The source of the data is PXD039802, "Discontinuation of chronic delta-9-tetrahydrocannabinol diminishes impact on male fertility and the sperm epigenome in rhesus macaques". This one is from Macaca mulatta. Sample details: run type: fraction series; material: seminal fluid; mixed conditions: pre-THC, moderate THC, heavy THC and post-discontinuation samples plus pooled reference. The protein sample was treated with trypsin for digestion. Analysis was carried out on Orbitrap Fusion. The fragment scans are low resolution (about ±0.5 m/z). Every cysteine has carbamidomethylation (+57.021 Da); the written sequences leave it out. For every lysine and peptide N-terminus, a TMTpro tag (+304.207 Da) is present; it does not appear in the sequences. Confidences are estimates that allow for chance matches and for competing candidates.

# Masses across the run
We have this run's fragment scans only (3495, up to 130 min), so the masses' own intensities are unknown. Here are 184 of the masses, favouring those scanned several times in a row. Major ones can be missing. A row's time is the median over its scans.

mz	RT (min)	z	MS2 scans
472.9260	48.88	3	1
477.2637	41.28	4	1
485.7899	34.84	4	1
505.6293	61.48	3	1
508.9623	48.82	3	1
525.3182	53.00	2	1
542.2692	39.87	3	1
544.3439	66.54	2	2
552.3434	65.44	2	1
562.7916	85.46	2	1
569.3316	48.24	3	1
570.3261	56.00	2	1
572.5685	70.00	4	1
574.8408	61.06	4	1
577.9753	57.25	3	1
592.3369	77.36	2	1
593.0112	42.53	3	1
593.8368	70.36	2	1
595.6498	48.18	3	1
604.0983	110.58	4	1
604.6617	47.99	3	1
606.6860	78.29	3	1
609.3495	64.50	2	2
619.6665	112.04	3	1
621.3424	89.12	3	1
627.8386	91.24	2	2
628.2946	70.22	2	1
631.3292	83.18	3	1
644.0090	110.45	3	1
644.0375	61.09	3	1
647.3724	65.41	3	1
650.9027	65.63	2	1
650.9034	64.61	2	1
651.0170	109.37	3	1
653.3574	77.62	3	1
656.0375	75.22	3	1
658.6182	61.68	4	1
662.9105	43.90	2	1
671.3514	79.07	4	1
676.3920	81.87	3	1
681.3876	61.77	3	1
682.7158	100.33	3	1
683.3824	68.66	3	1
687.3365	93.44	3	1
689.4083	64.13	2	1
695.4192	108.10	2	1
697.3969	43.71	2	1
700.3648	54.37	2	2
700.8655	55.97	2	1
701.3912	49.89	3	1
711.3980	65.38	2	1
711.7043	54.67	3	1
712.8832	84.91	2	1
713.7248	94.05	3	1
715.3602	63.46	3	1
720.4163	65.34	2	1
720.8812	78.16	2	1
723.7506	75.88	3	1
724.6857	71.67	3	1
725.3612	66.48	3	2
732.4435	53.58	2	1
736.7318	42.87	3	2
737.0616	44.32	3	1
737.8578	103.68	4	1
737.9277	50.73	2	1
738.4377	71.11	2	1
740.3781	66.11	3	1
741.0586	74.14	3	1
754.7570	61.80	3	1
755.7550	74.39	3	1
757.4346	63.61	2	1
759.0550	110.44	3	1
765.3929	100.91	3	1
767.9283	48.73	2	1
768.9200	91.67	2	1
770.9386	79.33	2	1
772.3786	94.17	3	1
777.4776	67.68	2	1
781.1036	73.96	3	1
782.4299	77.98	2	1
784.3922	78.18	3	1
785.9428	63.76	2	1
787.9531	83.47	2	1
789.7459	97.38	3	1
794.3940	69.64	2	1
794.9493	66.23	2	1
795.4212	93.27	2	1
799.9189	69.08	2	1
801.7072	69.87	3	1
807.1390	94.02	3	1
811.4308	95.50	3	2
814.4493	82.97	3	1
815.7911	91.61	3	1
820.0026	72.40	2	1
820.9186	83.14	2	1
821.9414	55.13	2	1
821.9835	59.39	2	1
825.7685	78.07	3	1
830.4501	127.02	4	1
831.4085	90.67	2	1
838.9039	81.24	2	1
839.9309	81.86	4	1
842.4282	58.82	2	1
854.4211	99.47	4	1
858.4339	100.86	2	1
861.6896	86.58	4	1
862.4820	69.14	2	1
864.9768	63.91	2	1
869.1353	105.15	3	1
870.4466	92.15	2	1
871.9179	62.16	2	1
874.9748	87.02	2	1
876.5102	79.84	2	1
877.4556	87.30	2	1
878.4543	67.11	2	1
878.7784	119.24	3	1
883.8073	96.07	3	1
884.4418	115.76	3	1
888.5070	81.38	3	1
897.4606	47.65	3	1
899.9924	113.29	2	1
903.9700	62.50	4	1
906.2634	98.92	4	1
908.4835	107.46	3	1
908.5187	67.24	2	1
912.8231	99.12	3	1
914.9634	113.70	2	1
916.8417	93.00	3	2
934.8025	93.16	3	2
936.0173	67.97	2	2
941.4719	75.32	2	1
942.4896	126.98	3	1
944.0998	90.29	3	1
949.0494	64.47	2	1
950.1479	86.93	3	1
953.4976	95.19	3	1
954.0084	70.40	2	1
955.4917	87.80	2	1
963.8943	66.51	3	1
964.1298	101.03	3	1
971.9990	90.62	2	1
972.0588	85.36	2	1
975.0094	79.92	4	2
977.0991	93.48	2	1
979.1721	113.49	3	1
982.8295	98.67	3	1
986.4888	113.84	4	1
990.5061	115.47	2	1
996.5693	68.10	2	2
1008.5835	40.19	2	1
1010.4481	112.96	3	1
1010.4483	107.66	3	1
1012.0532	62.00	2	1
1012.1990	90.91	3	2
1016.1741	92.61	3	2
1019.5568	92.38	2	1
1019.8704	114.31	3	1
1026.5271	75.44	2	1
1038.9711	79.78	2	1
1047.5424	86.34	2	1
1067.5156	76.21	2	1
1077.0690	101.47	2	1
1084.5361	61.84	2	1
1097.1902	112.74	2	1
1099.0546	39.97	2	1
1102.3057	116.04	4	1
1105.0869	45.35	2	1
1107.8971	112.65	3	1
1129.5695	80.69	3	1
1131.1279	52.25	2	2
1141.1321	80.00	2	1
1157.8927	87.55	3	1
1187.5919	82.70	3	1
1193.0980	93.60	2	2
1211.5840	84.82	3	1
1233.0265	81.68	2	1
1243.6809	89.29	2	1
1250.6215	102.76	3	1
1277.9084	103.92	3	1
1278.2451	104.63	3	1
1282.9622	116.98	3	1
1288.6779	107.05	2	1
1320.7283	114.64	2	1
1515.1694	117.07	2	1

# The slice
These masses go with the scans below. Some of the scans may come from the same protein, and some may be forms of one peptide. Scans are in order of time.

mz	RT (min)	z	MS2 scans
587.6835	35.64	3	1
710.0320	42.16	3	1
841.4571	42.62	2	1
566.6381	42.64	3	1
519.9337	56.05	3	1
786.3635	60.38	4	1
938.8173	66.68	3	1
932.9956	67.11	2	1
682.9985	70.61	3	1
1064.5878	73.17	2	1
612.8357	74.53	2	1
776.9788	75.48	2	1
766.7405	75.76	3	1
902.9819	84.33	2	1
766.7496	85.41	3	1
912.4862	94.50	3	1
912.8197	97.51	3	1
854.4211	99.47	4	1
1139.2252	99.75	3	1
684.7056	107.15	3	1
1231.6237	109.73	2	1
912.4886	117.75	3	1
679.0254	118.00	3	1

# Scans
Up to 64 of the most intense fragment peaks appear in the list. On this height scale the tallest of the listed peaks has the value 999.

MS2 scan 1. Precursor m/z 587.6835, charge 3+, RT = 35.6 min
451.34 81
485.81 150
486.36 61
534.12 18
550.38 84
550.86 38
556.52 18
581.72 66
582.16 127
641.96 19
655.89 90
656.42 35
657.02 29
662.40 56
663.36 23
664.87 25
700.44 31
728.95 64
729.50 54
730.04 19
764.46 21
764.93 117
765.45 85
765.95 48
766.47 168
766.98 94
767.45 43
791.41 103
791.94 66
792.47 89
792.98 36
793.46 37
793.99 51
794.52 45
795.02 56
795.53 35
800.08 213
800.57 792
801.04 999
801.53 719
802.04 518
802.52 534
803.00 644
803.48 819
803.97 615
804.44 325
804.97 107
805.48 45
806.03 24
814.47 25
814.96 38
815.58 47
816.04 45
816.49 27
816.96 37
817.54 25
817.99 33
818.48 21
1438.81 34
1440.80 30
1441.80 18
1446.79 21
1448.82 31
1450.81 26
Peak annotations:
y1	451.34
y3^2+	485.81
y4^2+	550.38
y7^2+	700.44
b4	662.40
b5	791.41
b7^2+	655.89
b4 isotope	663.36
Sequence: GGNEESKK, probability 90%

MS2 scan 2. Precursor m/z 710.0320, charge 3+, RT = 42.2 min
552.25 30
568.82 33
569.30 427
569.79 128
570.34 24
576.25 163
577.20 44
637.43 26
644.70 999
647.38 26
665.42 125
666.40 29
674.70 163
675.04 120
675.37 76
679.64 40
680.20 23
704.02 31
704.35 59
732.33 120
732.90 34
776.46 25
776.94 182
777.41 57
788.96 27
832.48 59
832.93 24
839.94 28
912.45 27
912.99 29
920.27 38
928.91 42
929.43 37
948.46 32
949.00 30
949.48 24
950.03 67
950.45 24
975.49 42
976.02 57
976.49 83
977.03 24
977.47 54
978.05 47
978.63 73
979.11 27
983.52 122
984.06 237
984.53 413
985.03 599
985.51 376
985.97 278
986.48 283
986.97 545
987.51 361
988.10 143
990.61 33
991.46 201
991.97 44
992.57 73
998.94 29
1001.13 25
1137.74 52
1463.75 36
Peak annotations:
y5	576.25
y7	1137.74
y7^2+	569.30
y10	1463.75
y10^2+	732.33
y11^2+	788.96
y12^2+	832.48
b2	552.25
b3	665.42
b6	991.46
b8^2+	776.94
b11^2+	928.91
y9-H2O^2+	675.04
b3-H2O	647.38
a3	637.43
y5 isotope	577.20
b3 isotope	666.40
Sequence: CSLPNDKEGSCPR, probability 99%

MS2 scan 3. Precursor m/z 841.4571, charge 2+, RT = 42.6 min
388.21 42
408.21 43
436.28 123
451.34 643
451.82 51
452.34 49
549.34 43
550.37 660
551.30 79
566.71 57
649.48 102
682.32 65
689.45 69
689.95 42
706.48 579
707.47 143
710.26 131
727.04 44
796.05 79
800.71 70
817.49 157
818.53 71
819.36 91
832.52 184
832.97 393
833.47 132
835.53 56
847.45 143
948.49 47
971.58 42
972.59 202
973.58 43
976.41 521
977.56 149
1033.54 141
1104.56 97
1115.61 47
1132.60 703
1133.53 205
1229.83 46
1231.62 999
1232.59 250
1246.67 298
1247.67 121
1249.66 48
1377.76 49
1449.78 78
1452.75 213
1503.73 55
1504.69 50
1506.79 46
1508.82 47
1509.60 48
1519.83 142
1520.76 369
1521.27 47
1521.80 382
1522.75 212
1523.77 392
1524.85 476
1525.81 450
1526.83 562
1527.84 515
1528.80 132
Peak annotations:
y1	451.34
y2	550.37
y3	649.48
y4	706.48
y5	835.53
y6	972.59
y7	1132.60
y8	1246.67
b1	436.28
b3	710.26
b4	847.45
b5	976.41
b6	1033.54
b8	1231.62
y4-NH3	689.45
y5-H2O	817.49
a1	408.21
a3	682.32
a5	948.49
a7	1104.56
precursor-H2O^2+	832.52
y2 isotope	551.30
y4 isotope	707.47
y6 isotope	973.58
b5 isotope	977.56
y7 isotope	1133.53
b8 isotope	1232.59
y8 isotope	1247.67
Sequence: MNCHEGVVK, probability 99%

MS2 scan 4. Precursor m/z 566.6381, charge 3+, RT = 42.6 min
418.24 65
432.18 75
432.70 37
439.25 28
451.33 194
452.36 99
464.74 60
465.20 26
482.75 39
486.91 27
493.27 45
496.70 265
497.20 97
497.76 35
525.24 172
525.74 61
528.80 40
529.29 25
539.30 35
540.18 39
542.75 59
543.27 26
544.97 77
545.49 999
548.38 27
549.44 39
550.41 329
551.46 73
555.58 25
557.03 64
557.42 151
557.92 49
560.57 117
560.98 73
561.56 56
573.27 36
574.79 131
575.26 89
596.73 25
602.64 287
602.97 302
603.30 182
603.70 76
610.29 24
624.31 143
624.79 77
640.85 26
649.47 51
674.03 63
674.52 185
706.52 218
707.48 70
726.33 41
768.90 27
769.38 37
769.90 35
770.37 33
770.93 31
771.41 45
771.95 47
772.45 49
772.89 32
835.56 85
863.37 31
Against scan 3, this peptide measures about 15.99 Da heavier. Shared peaks include that scan's y1, y2, y3, y4 and y5. Moved by the same mass: scan 3's b3 to 726.33, b4 to 863.37.
Peak annotations:
y1	451.33
y2	550.41
y3	649.47
y4	706.52
y5	835.56
b3	726.33
b4	863.37
b5^2+	496.70
b6^2+	525.24
b7^2+	574.79
b8^2+ or y8^2+	624.31
y2 isotope	551.46
y4 isotope	707.48
Sequence: M(ox)NCHEGVVK, probability 99%

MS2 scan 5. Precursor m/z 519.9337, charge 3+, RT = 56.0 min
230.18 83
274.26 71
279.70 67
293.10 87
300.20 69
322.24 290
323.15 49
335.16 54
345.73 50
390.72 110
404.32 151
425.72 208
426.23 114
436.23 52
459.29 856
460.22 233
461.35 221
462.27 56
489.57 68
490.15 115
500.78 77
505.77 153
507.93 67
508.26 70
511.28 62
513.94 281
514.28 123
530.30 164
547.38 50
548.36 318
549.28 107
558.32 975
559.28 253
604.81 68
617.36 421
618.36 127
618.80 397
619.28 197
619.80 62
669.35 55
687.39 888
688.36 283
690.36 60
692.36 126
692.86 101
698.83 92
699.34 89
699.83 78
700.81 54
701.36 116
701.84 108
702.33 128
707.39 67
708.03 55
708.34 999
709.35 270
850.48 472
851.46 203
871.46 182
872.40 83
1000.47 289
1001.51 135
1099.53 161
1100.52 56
Peak annotations:
y2	322.24
y3	459.29
y4	558.32
y4^2+	279.70
y5	687.39
y6	850.48
y6^2+	425.72
y7^2+	505.77
b1	404.32
b3	548.36
b4	708.34
b5	871.46
b5^2+	436.23
b6	1000.47
b6^2+	500.78
b7	1099.53
b8^2+	618.80
b9^2+	692.36
y5-H2O	669.35
y5-H2O^2+	335.16
b3-H2O	530.30
b4-H2O	690.36
y3^2+ or y5^3+	230.18
precursor-H2O^3+	513.94
y3 isotope	460.22
y4 isotope	559.28
y5 isotope	688.36
b4 isotope	709.35
y6 isotope	851.46
b5 isotope	872.40
b6 isotope	1001.51
b7 isotope	1100.52
Sequence: VGSCYEVHFR, probability 99%

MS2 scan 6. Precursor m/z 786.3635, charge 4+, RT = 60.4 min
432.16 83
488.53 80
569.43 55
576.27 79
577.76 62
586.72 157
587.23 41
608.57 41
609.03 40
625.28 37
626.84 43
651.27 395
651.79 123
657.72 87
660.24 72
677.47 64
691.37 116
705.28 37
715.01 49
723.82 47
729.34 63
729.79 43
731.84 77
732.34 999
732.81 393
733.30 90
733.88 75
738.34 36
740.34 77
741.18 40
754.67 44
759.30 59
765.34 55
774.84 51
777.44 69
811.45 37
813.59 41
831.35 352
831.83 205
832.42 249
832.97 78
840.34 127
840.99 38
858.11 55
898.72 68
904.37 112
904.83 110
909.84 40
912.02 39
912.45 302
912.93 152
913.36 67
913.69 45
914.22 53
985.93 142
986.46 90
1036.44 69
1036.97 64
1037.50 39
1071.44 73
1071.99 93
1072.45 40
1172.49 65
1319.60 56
Peak annotations:
y3	432.16
y5	576.27
y6	705.28
y10^2+	732.34
y13^2+	912.45
y14^2+	985.93
y14^3+	657.72
y15^2+	1036.44
y15^3+	691.37
y16^2+	1071.99
b2	625.28
b7	1071.44
b8	1172.49
b8^2+	586.72
b9	1319.60
b4-H2O	765.34
b12-H2O^2+	831.35
b5 or b12^2+	840.34
Sequence: CCSAGCATFCSLPNDKEGSCPR, probability 99%

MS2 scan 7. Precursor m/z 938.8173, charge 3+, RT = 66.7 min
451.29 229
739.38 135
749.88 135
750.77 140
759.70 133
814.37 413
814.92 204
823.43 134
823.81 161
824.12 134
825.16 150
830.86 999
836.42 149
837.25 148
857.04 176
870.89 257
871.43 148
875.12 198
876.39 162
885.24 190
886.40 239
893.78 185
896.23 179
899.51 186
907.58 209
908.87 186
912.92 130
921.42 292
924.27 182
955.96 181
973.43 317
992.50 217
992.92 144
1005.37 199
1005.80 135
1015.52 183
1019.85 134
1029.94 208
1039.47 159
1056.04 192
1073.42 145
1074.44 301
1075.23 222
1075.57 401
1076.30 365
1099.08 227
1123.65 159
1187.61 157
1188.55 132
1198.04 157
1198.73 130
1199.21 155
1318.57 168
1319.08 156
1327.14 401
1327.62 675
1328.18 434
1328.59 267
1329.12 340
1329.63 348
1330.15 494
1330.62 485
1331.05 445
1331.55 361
Peak annotations:
y1	451.29
y3	739.38
y4	886.40
y5	973.43
y6	1074.44
y7	1187.61
y14^2+	1198.04
b4	823.43
b7^2+	749.88
b8^2+	814.37
b9^2+	870.89
b10^2+	921.42
y7 isotope	1188.55
Sequence: N(deam)NCEKNEELTSFCQK, probability 50%; or NN(deam)CEKNEELTSFCQK, probability 40%; or NNCEKN(deam)EELTSFCQK, probability 10%

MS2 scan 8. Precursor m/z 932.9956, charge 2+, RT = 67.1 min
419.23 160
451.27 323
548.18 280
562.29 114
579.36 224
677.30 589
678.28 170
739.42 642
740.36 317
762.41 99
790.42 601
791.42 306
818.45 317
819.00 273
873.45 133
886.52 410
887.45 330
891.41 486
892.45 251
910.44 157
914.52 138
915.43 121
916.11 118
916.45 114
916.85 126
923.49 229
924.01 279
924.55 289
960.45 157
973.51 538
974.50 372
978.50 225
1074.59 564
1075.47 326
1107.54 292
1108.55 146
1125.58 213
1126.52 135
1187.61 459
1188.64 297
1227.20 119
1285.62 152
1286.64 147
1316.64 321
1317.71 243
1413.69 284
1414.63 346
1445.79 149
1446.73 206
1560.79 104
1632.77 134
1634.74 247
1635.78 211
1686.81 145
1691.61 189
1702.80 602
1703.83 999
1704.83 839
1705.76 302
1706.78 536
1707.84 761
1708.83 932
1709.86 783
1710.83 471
Peak annotations:
y1	451.27
y2	579.36
y3	739.42
y4	886.52
y5	973.51
y6	1074.59
y7	1187.61
y8	1316.64
y9	1445.79
b1	419.23
b2	548.18
b3	677.30
b4	790.42
b5	891.41
b6	978.50
b7	1125.58
b8	1285.62
b9	1413.69
y2-NH3	562.29
b5-H2O	873.45
b6-H2O	960.45
b7-H2O	1107.54
a4	762.41
precursor-H2O^2+	923.49
b3 isotope	678.28
y3 isotope	740.36
b4 isotope	791.42
b5 isotope	892.45
y5 isotope	974.50
y6 isotope	1075.47
b7 isotope	1126.52
y7 isotope	1188.64
b8 isotope	1286.64
y8 isotope	1317.71
Sequence: NEELTSFCQK with an M+1 precursor, probability 99%

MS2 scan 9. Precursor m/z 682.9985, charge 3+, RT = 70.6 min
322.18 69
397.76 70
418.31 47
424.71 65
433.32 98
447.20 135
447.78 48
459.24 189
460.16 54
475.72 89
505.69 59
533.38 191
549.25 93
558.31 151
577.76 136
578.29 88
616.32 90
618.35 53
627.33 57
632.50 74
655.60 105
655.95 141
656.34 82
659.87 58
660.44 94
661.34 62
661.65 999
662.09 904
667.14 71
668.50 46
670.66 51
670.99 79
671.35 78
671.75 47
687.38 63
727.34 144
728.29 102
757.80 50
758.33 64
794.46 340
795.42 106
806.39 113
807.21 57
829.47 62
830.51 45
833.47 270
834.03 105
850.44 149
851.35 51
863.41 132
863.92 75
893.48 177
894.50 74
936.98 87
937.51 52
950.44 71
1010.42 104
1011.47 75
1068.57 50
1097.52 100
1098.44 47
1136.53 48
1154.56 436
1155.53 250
Against scan 5, this peptide measures about 489.19 Da heavier. Recurring here: scan 5's y2, y3, y4, y5 and y6. Moved by the same mass, divided by the ion's charge: scan 5's b1 to 893.48 (b5 here), b8^2+ to 863.41 (b12^2+ here), b9^2+ to 936.98 (b13^2+ here).
Peak annotations:
y2	322.18
y3	459.24
y4	558.31
y5	687.38
y6	850.44
y7	1010.42
y8	1097.52
y8^2+	549.25
y9	1154.56
y9^2+	577.76
y10^2+	627.33
y12^2+	757.80
b1	418.31
b2	533.38
b4	794.46
b5	893.48
b6	950.44
b6^2+	475.72
b12^2+	863.41
b13^2+	936.98
y6-NH3	833.47
y9-H2O	1136.53
y10-H2O^2+	618.35
y13-H2O^2+	806.39
y3 isotope	460.16
b4 isotope	795.42
y6 isotope	851.35
b5 isotope	894.50
y7 isotope	1011.47
y8 isotope	1098.44
y9 isotope	1155.53
Sequence: LDM(ox)NVGSCYEVHFR, probability 99%

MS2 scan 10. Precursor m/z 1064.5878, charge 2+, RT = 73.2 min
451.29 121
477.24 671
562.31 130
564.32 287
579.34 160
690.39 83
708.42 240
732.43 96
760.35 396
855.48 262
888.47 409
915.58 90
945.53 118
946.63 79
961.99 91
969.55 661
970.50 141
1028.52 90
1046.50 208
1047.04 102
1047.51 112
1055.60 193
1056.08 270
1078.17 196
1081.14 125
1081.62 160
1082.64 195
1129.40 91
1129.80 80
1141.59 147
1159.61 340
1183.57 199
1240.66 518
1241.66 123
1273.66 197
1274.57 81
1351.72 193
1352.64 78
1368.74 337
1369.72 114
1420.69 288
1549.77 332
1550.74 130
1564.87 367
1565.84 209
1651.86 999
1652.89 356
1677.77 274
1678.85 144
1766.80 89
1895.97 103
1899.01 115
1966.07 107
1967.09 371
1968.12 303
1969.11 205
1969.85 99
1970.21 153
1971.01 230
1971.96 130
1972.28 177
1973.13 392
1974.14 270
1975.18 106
Peak annotations:
y1	451.29
y2	579.34
y3	708.42
y4	855.48
y5	969.55
y6	1082.64
y7	1183.57
y8	1240.66
y9	1368.74
y11	1564.87
y12	1651.86
y13	1766.80
b2	477.24
b3	564.32
b5	760.35
b6	888.47
b7	945.53
b8	1046.50
b9	1159.61
b10	1273.66
b11	1420.69
b12	1549.77
b13	1677.77
y2-NH3	562.31
y3-H2O	690.39
y9-NH3	1351.72
b8-H2O	1028.52
b9-H2O	1141.59
a5	732.43
precursor-H2O^2+	1055.60
b7 isotope	946.63
y5 isotope	970.50
y8 isotope	1241.66
b10 isotope	1274.57
y9-NH3 isotope	1352.64
y9 isotope	1369.72
b12 isotope	1550.74
y11 isotope	1565.84
y12 isotope	1652.89
b13 isotope	1678.85
Sequence: GDSPVQGTINFEQK, probability 99%

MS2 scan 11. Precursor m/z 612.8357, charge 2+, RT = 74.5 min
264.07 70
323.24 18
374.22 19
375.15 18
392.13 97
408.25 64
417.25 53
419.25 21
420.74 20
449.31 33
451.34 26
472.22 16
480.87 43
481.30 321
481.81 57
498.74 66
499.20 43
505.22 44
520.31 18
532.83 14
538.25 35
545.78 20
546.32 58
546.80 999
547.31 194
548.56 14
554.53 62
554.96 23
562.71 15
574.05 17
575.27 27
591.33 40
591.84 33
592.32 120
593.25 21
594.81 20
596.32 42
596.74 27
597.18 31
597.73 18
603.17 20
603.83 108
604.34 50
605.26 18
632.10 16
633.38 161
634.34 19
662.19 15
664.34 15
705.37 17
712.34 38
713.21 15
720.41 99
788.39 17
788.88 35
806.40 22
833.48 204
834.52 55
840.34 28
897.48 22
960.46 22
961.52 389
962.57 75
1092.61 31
Peak annotations:
y2	264.07
y3	392.13
y4	505.22
y5	592.32
y7	806.40
b1	419.25
b3	633.38
b4	720.41
b5	833.48
b6	961.52
b7	1092.61
y5-NH3	575.27
precursor-H2O^2+	603.83
y5 isotope	593.25
b3 isotope	634.34
b5 isotope	834.52
b6 isotope	962.57
Sequence: NTLSLQMN, probability 99%

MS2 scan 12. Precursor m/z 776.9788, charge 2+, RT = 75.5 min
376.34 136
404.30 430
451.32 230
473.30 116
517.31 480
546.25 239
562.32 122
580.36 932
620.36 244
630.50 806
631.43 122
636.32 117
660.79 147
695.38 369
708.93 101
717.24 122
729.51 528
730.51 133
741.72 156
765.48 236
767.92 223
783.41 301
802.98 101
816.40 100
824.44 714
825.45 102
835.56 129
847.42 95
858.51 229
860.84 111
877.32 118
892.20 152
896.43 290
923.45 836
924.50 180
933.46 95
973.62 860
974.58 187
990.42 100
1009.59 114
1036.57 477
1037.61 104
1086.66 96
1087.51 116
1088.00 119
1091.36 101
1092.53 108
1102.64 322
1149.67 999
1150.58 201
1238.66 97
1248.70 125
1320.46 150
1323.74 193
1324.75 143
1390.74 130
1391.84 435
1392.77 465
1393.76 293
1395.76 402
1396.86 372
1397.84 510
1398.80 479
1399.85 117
Peak annotations:
y1	451.32
y2	580.36
y3	695.38
y4	824.44
y5	923.45
y6	1036.57
y7	1149.67
b1	404.30
b2	517.31
b3	630.50
b4	729.51
b5	858.51
b6	973.62
b7	1102.64
y2-H2O	562.32
a1	376.34
precursor-H2O^2+	767.92
b3 isotope	631.43
b4 isotope	730.51
y4 isotope	825.45
y5 isotope	924.50
b6 isotope	974.58
y6 isotope	1037.61
y7 isotope	1150.58
Sequence: VLIVEDEK, probability 99%

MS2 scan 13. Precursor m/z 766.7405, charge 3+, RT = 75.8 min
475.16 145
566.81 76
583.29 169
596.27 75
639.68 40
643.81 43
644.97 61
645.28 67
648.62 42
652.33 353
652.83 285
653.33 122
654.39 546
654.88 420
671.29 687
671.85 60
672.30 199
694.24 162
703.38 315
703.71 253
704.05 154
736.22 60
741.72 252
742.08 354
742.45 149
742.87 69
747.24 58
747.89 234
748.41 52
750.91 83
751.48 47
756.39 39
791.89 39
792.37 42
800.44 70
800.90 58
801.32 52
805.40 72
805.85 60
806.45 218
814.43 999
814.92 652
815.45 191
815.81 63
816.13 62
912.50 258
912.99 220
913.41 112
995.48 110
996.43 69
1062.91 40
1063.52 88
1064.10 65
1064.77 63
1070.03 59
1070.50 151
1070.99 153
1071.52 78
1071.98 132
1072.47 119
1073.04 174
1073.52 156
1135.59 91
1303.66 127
Peak annotations:
y4	475.16
y6	671.29
y9	995.48
b7^2+	566.81
b9	1303.66
b9^2+	652.33
b12^2+	814.43
b14^2+	912.50
b15^3+	654.39
b16^3+	703.38
b17^3+	742.08
y9 isotope	996.43
Sequence: RVVIACEGNPQVPVHFDG, probability 90%

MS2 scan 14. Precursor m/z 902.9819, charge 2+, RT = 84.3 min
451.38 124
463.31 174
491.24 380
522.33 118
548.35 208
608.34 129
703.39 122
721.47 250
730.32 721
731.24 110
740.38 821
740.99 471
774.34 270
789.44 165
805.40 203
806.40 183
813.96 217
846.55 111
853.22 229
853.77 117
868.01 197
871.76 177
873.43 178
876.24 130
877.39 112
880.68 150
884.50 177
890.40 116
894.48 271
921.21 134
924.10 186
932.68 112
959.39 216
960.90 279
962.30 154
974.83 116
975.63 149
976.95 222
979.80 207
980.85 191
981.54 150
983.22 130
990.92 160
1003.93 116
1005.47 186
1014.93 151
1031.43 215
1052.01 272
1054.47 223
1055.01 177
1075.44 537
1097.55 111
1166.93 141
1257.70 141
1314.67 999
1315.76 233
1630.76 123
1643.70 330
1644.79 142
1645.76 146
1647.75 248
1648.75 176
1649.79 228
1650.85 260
Peak annotations:
y7	730.32
y10	1031.43
y12	1257.70
y13	1314.67
b1	491.24
b2	548.35
b4	774.34
b5	873.43
b7	1075.44
b13	1630.76
a1	463.31
y7 isotope	731.24
y13 isotope	1315.76
Sequence: WGPEVSDNGGLTLR, probability 99%

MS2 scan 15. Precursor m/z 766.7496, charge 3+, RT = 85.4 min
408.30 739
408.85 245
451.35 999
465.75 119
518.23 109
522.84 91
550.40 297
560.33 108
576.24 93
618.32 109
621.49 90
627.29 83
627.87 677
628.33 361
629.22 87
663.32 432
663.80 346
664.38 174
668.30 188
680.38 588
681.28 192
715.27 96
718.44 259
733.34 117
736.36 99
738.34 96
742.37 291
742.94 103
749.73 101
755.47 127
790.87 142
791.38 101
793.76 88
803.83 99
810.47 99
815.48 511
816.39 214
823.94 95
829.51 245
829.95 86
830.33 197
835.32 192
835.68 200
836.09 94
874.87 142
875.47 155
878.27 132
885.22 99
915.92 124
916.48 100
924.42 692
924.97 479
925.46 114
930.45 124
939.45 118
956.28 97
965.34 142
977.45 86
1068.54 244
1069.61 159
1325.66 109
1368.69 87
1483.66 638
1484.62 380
Peak annotations:
y1	451.35
y2	550.40
y3	621.49
y4	718.44
y5	815.48
y5^2+	408.30
y6	930.45
y6^2+	465.75
y7^2+	522.84
y9^2+	680.38
b3	560.33
b5	810.47
b6	939.45
b7	1068.54
b8^2+	627.87
b9	1368.69
b10	1483.66
b10^2+	742.37
b11^2+	790.87
b13^2+	874.87
b14^2+	924.42
b10-H2O^2+	733.34
y5 isotope	816.39
b7 isotope	1069.61
b10 isotope	1484.62
Sequence: AAISYEEWNDPPAVK, probability 99%

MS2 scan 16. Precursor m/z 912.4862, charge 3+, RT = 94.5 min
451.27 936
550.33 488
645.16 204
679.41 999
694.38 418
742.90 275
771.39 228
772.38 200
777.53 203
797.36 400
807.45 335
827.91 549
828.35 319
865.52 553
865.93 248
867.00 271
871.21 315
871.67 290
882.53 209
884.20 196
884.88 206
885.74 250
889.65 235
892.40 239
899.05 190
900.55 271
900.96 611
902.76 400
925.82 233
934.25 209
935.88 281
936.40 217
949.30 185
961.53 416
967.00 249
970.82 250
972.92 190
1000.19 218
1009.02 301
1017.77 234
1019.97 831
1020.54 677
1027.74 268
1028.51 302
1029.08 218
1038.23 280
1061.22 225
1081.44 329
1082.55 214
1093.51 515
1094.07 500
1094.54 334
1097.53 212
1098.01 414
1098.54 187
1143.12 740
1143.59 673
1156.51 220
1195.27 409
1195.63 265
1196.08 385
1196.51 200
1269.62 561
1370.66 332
Peak annotations:
y1	451.27
y2	550.33
y3	679.41
y5	865.52
y7	1081.44
b7	1156.51
b8	1269.62
b9	1370.66
b11^2+	742.90
b12^2+	771.39
b13^2+	827.91
b14^2+	892.40
b15^2+	935.88
b17^2+	1029.08
b18^2+	1093.51
b19^2+	1143.12
b17-H2O^2+	1019.97
y7 isotope	1082.55
Sequence: CYQGTLEITGGGIESSVEVK, probability 90%

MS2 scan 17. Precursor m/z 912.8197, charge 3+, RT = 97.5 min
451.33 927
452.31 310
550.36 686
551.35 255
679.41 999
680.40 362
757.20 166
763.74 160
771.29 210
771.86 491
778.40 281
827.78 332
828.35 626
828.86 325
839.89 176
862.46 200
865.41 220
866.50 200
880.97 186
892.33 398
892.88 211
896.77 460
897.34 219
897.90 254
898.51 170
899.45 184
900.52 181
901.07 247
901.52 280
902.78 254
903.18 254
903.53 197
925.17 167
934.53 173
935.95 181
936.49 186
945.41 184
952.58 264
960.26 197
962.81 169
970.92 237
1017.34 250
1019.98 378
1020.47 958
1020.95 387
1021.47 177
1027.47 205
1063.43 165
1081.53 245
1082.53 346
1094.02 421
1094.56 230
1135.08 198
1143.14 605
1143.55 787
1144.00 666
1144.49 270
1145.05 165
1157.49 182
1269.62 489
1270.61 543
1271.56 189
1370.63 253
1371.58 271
Against scan 16, this peptide measures about 1.00 Da heavier. The peaks in common include scan 16's b13^2+, b14^2+, b19^2+, y1, y2, y3, y5 and y7.
Peak annotations:
y1	451.33
y2	550.36
y3	679.41
y4	778.40
y5	865.41
y6	952.58
y7	1081.53
b3	757.20
b7	1157.49
b8	1270.61
b9	1371.58
b12^2+	771.86
b13^2+	828.35
b14^2+	892.88
b15^2+	936.49
b18^2+	1094.02
b19^2+	1143.55
y6-H2O	934.53
b5-H2O	897.34
b16-H2O^2+	970.92
b17-H2O^2+	1020.47
y1 isotope	452.31
y2 isotope	551.35
y3 isotope	680.40
b8 isotope	1271.56
Sequence: CYQ(deam)GTLEITGGGIESSVEVK, probability 80%; or CYQGTLEITGGGIESSVEVK with an M+1 precursor, probability 10%

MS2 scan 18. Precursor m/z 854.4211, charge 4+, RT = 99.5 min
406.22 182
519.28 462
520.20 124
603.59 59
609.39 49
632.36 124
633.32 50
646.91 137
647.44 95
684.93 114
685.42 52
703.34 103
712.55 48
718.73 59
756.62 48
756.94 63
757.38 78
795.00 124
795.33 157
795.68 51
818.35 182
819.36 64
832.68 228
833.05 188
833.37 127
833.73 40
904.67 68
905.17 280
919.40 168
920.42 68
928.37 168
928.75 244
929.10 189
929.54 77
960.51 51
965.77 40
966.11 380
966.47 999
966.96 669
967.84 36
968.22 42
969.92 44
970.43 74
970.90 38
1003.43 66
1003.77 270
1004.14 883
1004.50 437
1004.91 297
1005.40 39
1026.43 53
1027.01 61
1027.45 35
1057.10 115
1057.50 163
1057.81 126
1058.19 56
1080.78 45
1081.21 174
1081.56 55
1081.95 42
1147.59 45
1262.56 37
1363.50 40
Peak annotations:
y3	406.22
y4	519.28
y5	632.36
y6	703.34
y7	818.35
y8	919.40
y10	1147.59
y11	1262.56
b14^2+	969.92
b15^2+	1026.43
b15^3+	684.93
b19^3+	833.05
b22^3+	928.75
b23^3+	966.47
b24^3+	1004.14
b25^3+	1057.50
b26^3+	1081.21
y6-H2O	685.42
a3	647.44
y14^2+ or b18^3+	795.33
y4 isotope	520.20
y5 isotope	633.32
y7 isotope	819.36
y8 isotope	920.42
Sequence: LQENNHCHVACSALITDDLTDAIICAR, probability 99%

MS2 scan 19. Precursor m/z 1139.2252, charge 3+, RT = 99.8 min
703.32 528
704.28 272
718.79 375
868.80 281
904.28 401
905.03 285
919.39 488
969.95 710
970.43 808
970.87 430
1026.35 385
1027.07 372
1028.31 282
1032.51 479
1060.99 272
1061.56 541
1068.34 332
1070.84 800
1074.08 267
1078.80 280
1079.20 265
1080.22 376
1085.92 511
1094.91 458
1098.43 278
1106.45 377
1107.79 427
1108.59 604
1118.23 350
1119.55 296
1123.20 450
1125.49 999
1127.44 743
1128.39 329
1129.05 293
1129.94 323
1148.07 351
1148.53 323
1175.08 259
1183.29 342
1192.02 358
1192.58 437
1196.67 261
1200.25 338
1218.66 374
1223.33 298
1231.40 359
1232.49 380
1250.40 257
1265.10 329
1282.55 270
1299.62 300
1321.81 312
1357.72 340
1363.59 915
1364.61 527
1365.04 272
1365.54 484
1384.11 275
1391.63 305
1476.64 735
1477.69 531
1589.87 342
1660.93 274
Peak annotations:
y6	703.32
y8	919.39
y9	1032.51
y12	1363.59
y13	1476.64
y14	1589.87
y15	1660.93
b14^2+	970.43
b15^2+	1026.35
b18^2+	1192.02
b21^3+ or b13-NH3^2+	905.03
y6 isotope	704.28
y12 isotope	1364.61
y13 isotope	1477.69
Sequence: LQENNHCHVACSALITDDLTDAIICAR with an M+1 precursor, probability 65%; or LQENN(deam)HCHVACSALITDDLTDAIICAR, probability 15%; or LQEN(deam)NHCHVACSALITDDLTDAIICAR, probability 10%

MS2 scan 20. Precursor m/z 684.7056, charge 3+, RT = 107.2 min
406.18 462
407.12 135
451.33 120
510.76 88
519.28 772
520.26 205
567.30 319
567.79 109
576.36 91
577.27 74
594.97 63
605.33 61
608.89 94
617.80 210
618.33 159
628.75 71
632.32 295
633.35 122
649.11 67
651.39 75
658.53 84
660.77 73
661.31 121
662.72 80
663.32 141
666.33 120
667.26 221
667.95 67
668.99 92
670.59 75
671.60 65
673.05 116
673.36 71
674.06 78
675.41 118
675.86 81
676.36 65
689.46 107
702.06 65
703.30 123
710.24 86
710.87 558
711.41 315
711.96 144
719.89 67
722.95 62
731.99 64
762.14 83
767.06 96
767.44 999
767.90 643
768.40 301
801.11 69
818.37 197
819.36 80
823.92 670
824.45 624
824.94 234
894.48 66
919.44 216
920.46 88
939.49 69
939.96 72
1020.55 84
Against scan 18, the neutral mass is about 1362.56 Da lighter. Recurring here: scan 18's y3, y4, y5, y6, y7 and y8.
Peak annotations:
y3	406.18
y4	519.28
y5	632.32
y6	703.30
y7	818.37
y8	919.44
b3	576.36
b4	689.46
b7	1020.55
b8^2+	567.30
b9^2+	617.80
b10^2+	675.41
b11^2+	710.87
b12^2+	767.44
b13^2+	823.92
b15^2+	939.49
y8-H2O^2+	451.33
y12-H2O^2+	673.36
b9-H2O^2+	608.89
b10-H2O^2+	666.33
y3 isotope	407.12
y4 isotope	520.26
y5 isotope	633.35
y7 isotope	819.36
y8 isotope	920.46
Sequence: SALITDDLTDAIICAR, probability 99%

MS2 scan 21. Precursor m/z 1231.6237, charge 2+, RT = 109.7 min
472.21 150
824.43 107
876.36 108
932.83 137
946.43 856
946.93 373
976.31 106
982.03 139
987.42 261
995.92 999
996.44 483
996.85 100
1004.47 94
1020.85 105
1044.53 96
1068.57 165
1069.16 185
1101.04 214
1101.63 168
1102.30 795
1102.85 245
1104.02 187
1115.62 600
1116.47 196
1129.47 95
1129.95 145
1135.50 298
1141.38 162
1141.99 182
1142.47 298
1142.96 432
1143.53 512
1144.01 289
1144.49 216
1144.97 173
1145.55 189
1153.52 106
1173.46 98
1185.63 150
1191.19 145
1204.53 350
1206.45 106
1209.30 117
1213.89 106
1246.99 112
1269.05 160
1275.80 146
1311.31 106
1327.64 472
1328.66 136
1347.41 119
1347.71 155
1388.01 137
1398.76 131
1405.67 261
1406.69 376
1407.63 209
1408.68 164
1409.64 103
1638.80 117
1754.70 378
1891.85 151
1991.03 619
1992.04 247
Peak annotations:
y4	472.21
y11	1135.50
y13	1347.71
y16	1638.80
b4	824.43
b5	987.42
b6	1044.53
b7	1115.62
b9	1327.64
b10	1398.76
b14	1754.70
b15	1891.85
b15^2+	946.43
b16	1991.03
b16^2+	995.92
b18^2+	1101.04
b7 isotope	1116.47
b9 isotope	1328.66
b16 isotope	1992.04
Sequence: YLNEYGAPDAGGLEHVPLGW, probability 99%

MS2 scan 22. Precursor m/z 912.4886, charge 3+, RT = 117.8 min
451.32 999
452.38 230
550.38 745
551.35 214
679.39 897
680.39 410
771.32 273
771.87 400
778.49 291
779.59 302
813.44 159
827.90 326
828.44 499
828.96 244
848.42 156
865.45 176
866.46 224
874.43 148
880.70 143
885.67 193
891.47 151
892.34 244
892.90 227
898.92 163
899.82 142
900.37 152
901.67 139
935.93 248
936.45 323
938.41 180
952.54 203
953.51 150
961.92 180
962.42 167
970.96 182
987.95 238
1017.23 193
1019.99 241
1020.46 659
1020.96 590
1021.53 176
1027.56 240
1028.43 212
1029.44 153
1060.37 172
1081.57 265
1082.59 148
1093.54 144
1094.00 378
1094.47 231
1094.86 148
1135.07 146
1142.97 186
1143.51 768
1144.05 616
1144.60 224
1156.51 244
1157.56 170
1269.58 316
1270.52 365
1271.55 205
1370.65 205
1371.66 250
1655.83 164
The same precursor as scan 16, but 23 min later. Shared peaks include scan 16's b14^2+, b18^2+, b19^2+, y1, y2, y3, y5 and y7.
Peak annotations:
y1	451.32
y2	550.38
y3	679.39
y4	778.49
y5	865.45
y6	952.54
y7	1081.57
y16^2+	961.92
b4	813.44
b6	1027.56
b7	1156.51
b8	1269.58
b9	1370.65
b12^2+	771.87
b13^2+	827.90
b14^2+	892.34
b15^2+	936.45
b18^2+	1094.00
b19^2+	1143.51
b17-H2O^2+	1019.99
y1 isotope	452.38
y2 isotope	551.35
y3 isotope	680.39
y6 isotope	953.51
y7 isotope	1082.59
b7 isotope	1157.56
Sequence: CYQGTLEITGGGIESSVEVK, probability 99%

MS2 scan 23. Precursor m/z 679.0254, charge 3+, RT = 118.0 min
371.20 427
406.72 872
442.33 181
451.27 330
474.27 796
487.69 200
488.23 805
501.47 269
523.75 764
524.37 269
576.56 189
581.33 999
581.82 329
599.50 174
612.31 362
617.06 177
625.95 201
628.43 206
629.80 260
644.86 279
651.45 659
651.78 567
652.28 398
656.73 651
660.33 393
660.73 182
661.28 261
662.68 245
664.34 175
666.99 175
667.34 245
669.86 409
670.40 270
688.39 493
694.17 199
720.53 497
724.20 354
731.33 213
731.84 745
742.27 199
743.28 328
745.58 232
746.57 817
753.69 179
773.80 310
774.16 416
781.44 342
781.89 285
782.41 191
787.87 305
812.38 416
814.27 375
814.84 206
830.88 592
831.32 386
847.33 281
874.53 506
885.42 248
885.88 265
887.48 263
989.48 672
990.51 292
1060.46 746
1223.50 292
Peak annotations:
y4	474.27
y6	688.39
y7	874.53
y8	989.48
y9	1060.46
y10	1223.50
y10^2+	612.31
b1	442.33
b4^2+	371.20
b5	812.38
b5^2+	406.72
b6^2+	488.23
b7^2+	523.75
b8^2+	581.33
b10^2+	731.84
b11^2+	781.44
b12^2+	830.88
b13^2+	887.48
y6-H2O	670.40
y12-H2O^2+ or b3-NH3	667.34
y8 isotope	990.51
Sequence: HLEGAYADWDVVLSR, probability 99%

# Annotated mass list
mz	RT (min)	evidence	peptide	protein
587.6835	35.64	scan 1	GGNEESKK	SOD1
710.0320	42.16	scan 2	CSLPNDKEGSCPR	WFDC2
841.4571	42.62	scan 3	MNCHEGVVK	RAB1
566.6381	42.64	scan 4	M(ox)NCHEGVVK	RAB1
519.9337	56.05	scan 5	VGSCYEVHFR	SPINT4
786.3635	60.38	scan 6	CCSAGCATFCSLPNDKEGSCPR	WFDC2
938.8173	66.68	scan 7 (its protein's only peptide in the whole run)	N(deam)NCEKNEELTSFCQK (site uncertain)	Beta-defensin (F6QUH0) (rests on one peptide)
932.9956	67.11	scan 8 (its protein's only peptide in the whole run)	NEELTSFCQK with an M+1 precursor	Beta-defensin (F6QUH0) (rests on one peptide)
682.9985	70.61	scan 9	LDM(ox)NVGSCYEVHFR	SPINT4
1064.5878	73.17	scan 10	GDSPVQGTINFEQK	SOD1
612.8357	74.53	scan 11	NTLSLQMN	Ig-like domain-containing protein (G8F172)
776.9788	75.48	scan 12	VLIVEDEK	ADAMTS8
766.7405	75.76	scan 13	RVVIACEGNPQVPVHFDG	RAB1
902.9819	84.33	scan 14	WGPEVSDNGGLTLR	ADAMTS8
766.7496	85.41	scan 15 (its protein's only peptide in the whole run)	AAISYEEWNDPPAVK	EXT2 (rests on one peptide)
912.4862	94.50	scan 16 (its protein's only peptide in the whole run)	CYQGTLEITGGGIESSVEVK	UPAR/Ly6 domain-containing protein (G7NM75) (rests on one peptide)
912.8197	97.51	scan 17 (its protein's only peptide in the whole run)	CYQ(deam)GTLEITGGGIESSVEVK (uncertain)	UPAR/Ly6 domain-containing protein (G7NM75) (rests on one peptide)
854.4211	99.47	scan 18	LQENNHCHVACSALITDDLTDAIICAR	Glycosyl hydrolases family 22 (GH22) domain-containing protein (A0A1D5Q6U0)
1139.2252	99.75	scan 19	LQENNHCHVACSALITDDLTDAIICAR with an M+1 precursor (uncertain)	Glycosyl hydrolases family 22 (GH22) domain-containing protein (A0A1D5Q6U0)
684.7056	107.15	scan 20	SALITDDLTDAIICAR	Glycosyl hydrolases family 22 (GH22) domain-containing protein (A0A1D5Q6U0)
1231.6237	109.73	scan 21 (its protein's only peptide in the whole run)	YLNEYGAPDAGGLEHVPLGW	GNS (rests on one peptide)
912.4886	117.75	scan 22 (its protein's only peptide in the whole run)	CYQGTLEITGGGIESSVEVK	UPAR/Ly6 domain-containing protein (G7NM75) (rests on one peptide)
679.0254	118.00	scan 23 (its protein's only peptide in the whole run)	HLEGAYADWDVVLSR	BBOX1 (rests on one peptide)

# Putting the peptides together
- Scans 1 and 10: 2 peptides of Superoxide dismutase [Cu-Zn] (SOD1, Q8HXQ0). These scans cover residues 11-24 and 130-137 of its 154 residues.
- Scans 2 and 6: 2 peptides of WAP four-disulfide core domain protein 2 (WFDC2, F7HII1). These scans cover residues 60-81 of its 123 residues.
- Scans 3, 4 and 13: 2 peptides of Ribonuclease 4 (RAB1, W0UVA6). These scans cover residues 97-105 and 130-147 of its 147 residues.
- Scans 5 and 9: 2 peptides of Serine peptidase inhibitor, Kunitz type 4 (SPINT4, F7E004). These scans cover residues 43-56 of its 101 residues.
- Scans 7 and 8: 2 peptides of Beta-defensin (LOC106999672, F6QUH0). These scans cover residues 35-49 of its 65 residues.
- Scans 12 and 14: 2 peptides of ADAM metallopeptidase with thrombospondin type 1 motif 8 (ADAMTS8, F7FFM2). These scans cover residues 269-290 of its 888 residues.
- Scans 18, 19 and 20: 2 peptides of Glycosyl hydrolases family 22 (GH22) domain-containing protein (LOC698176, A0A1D5Q6U0). These scans cover residues 134-160 of its 194 residues.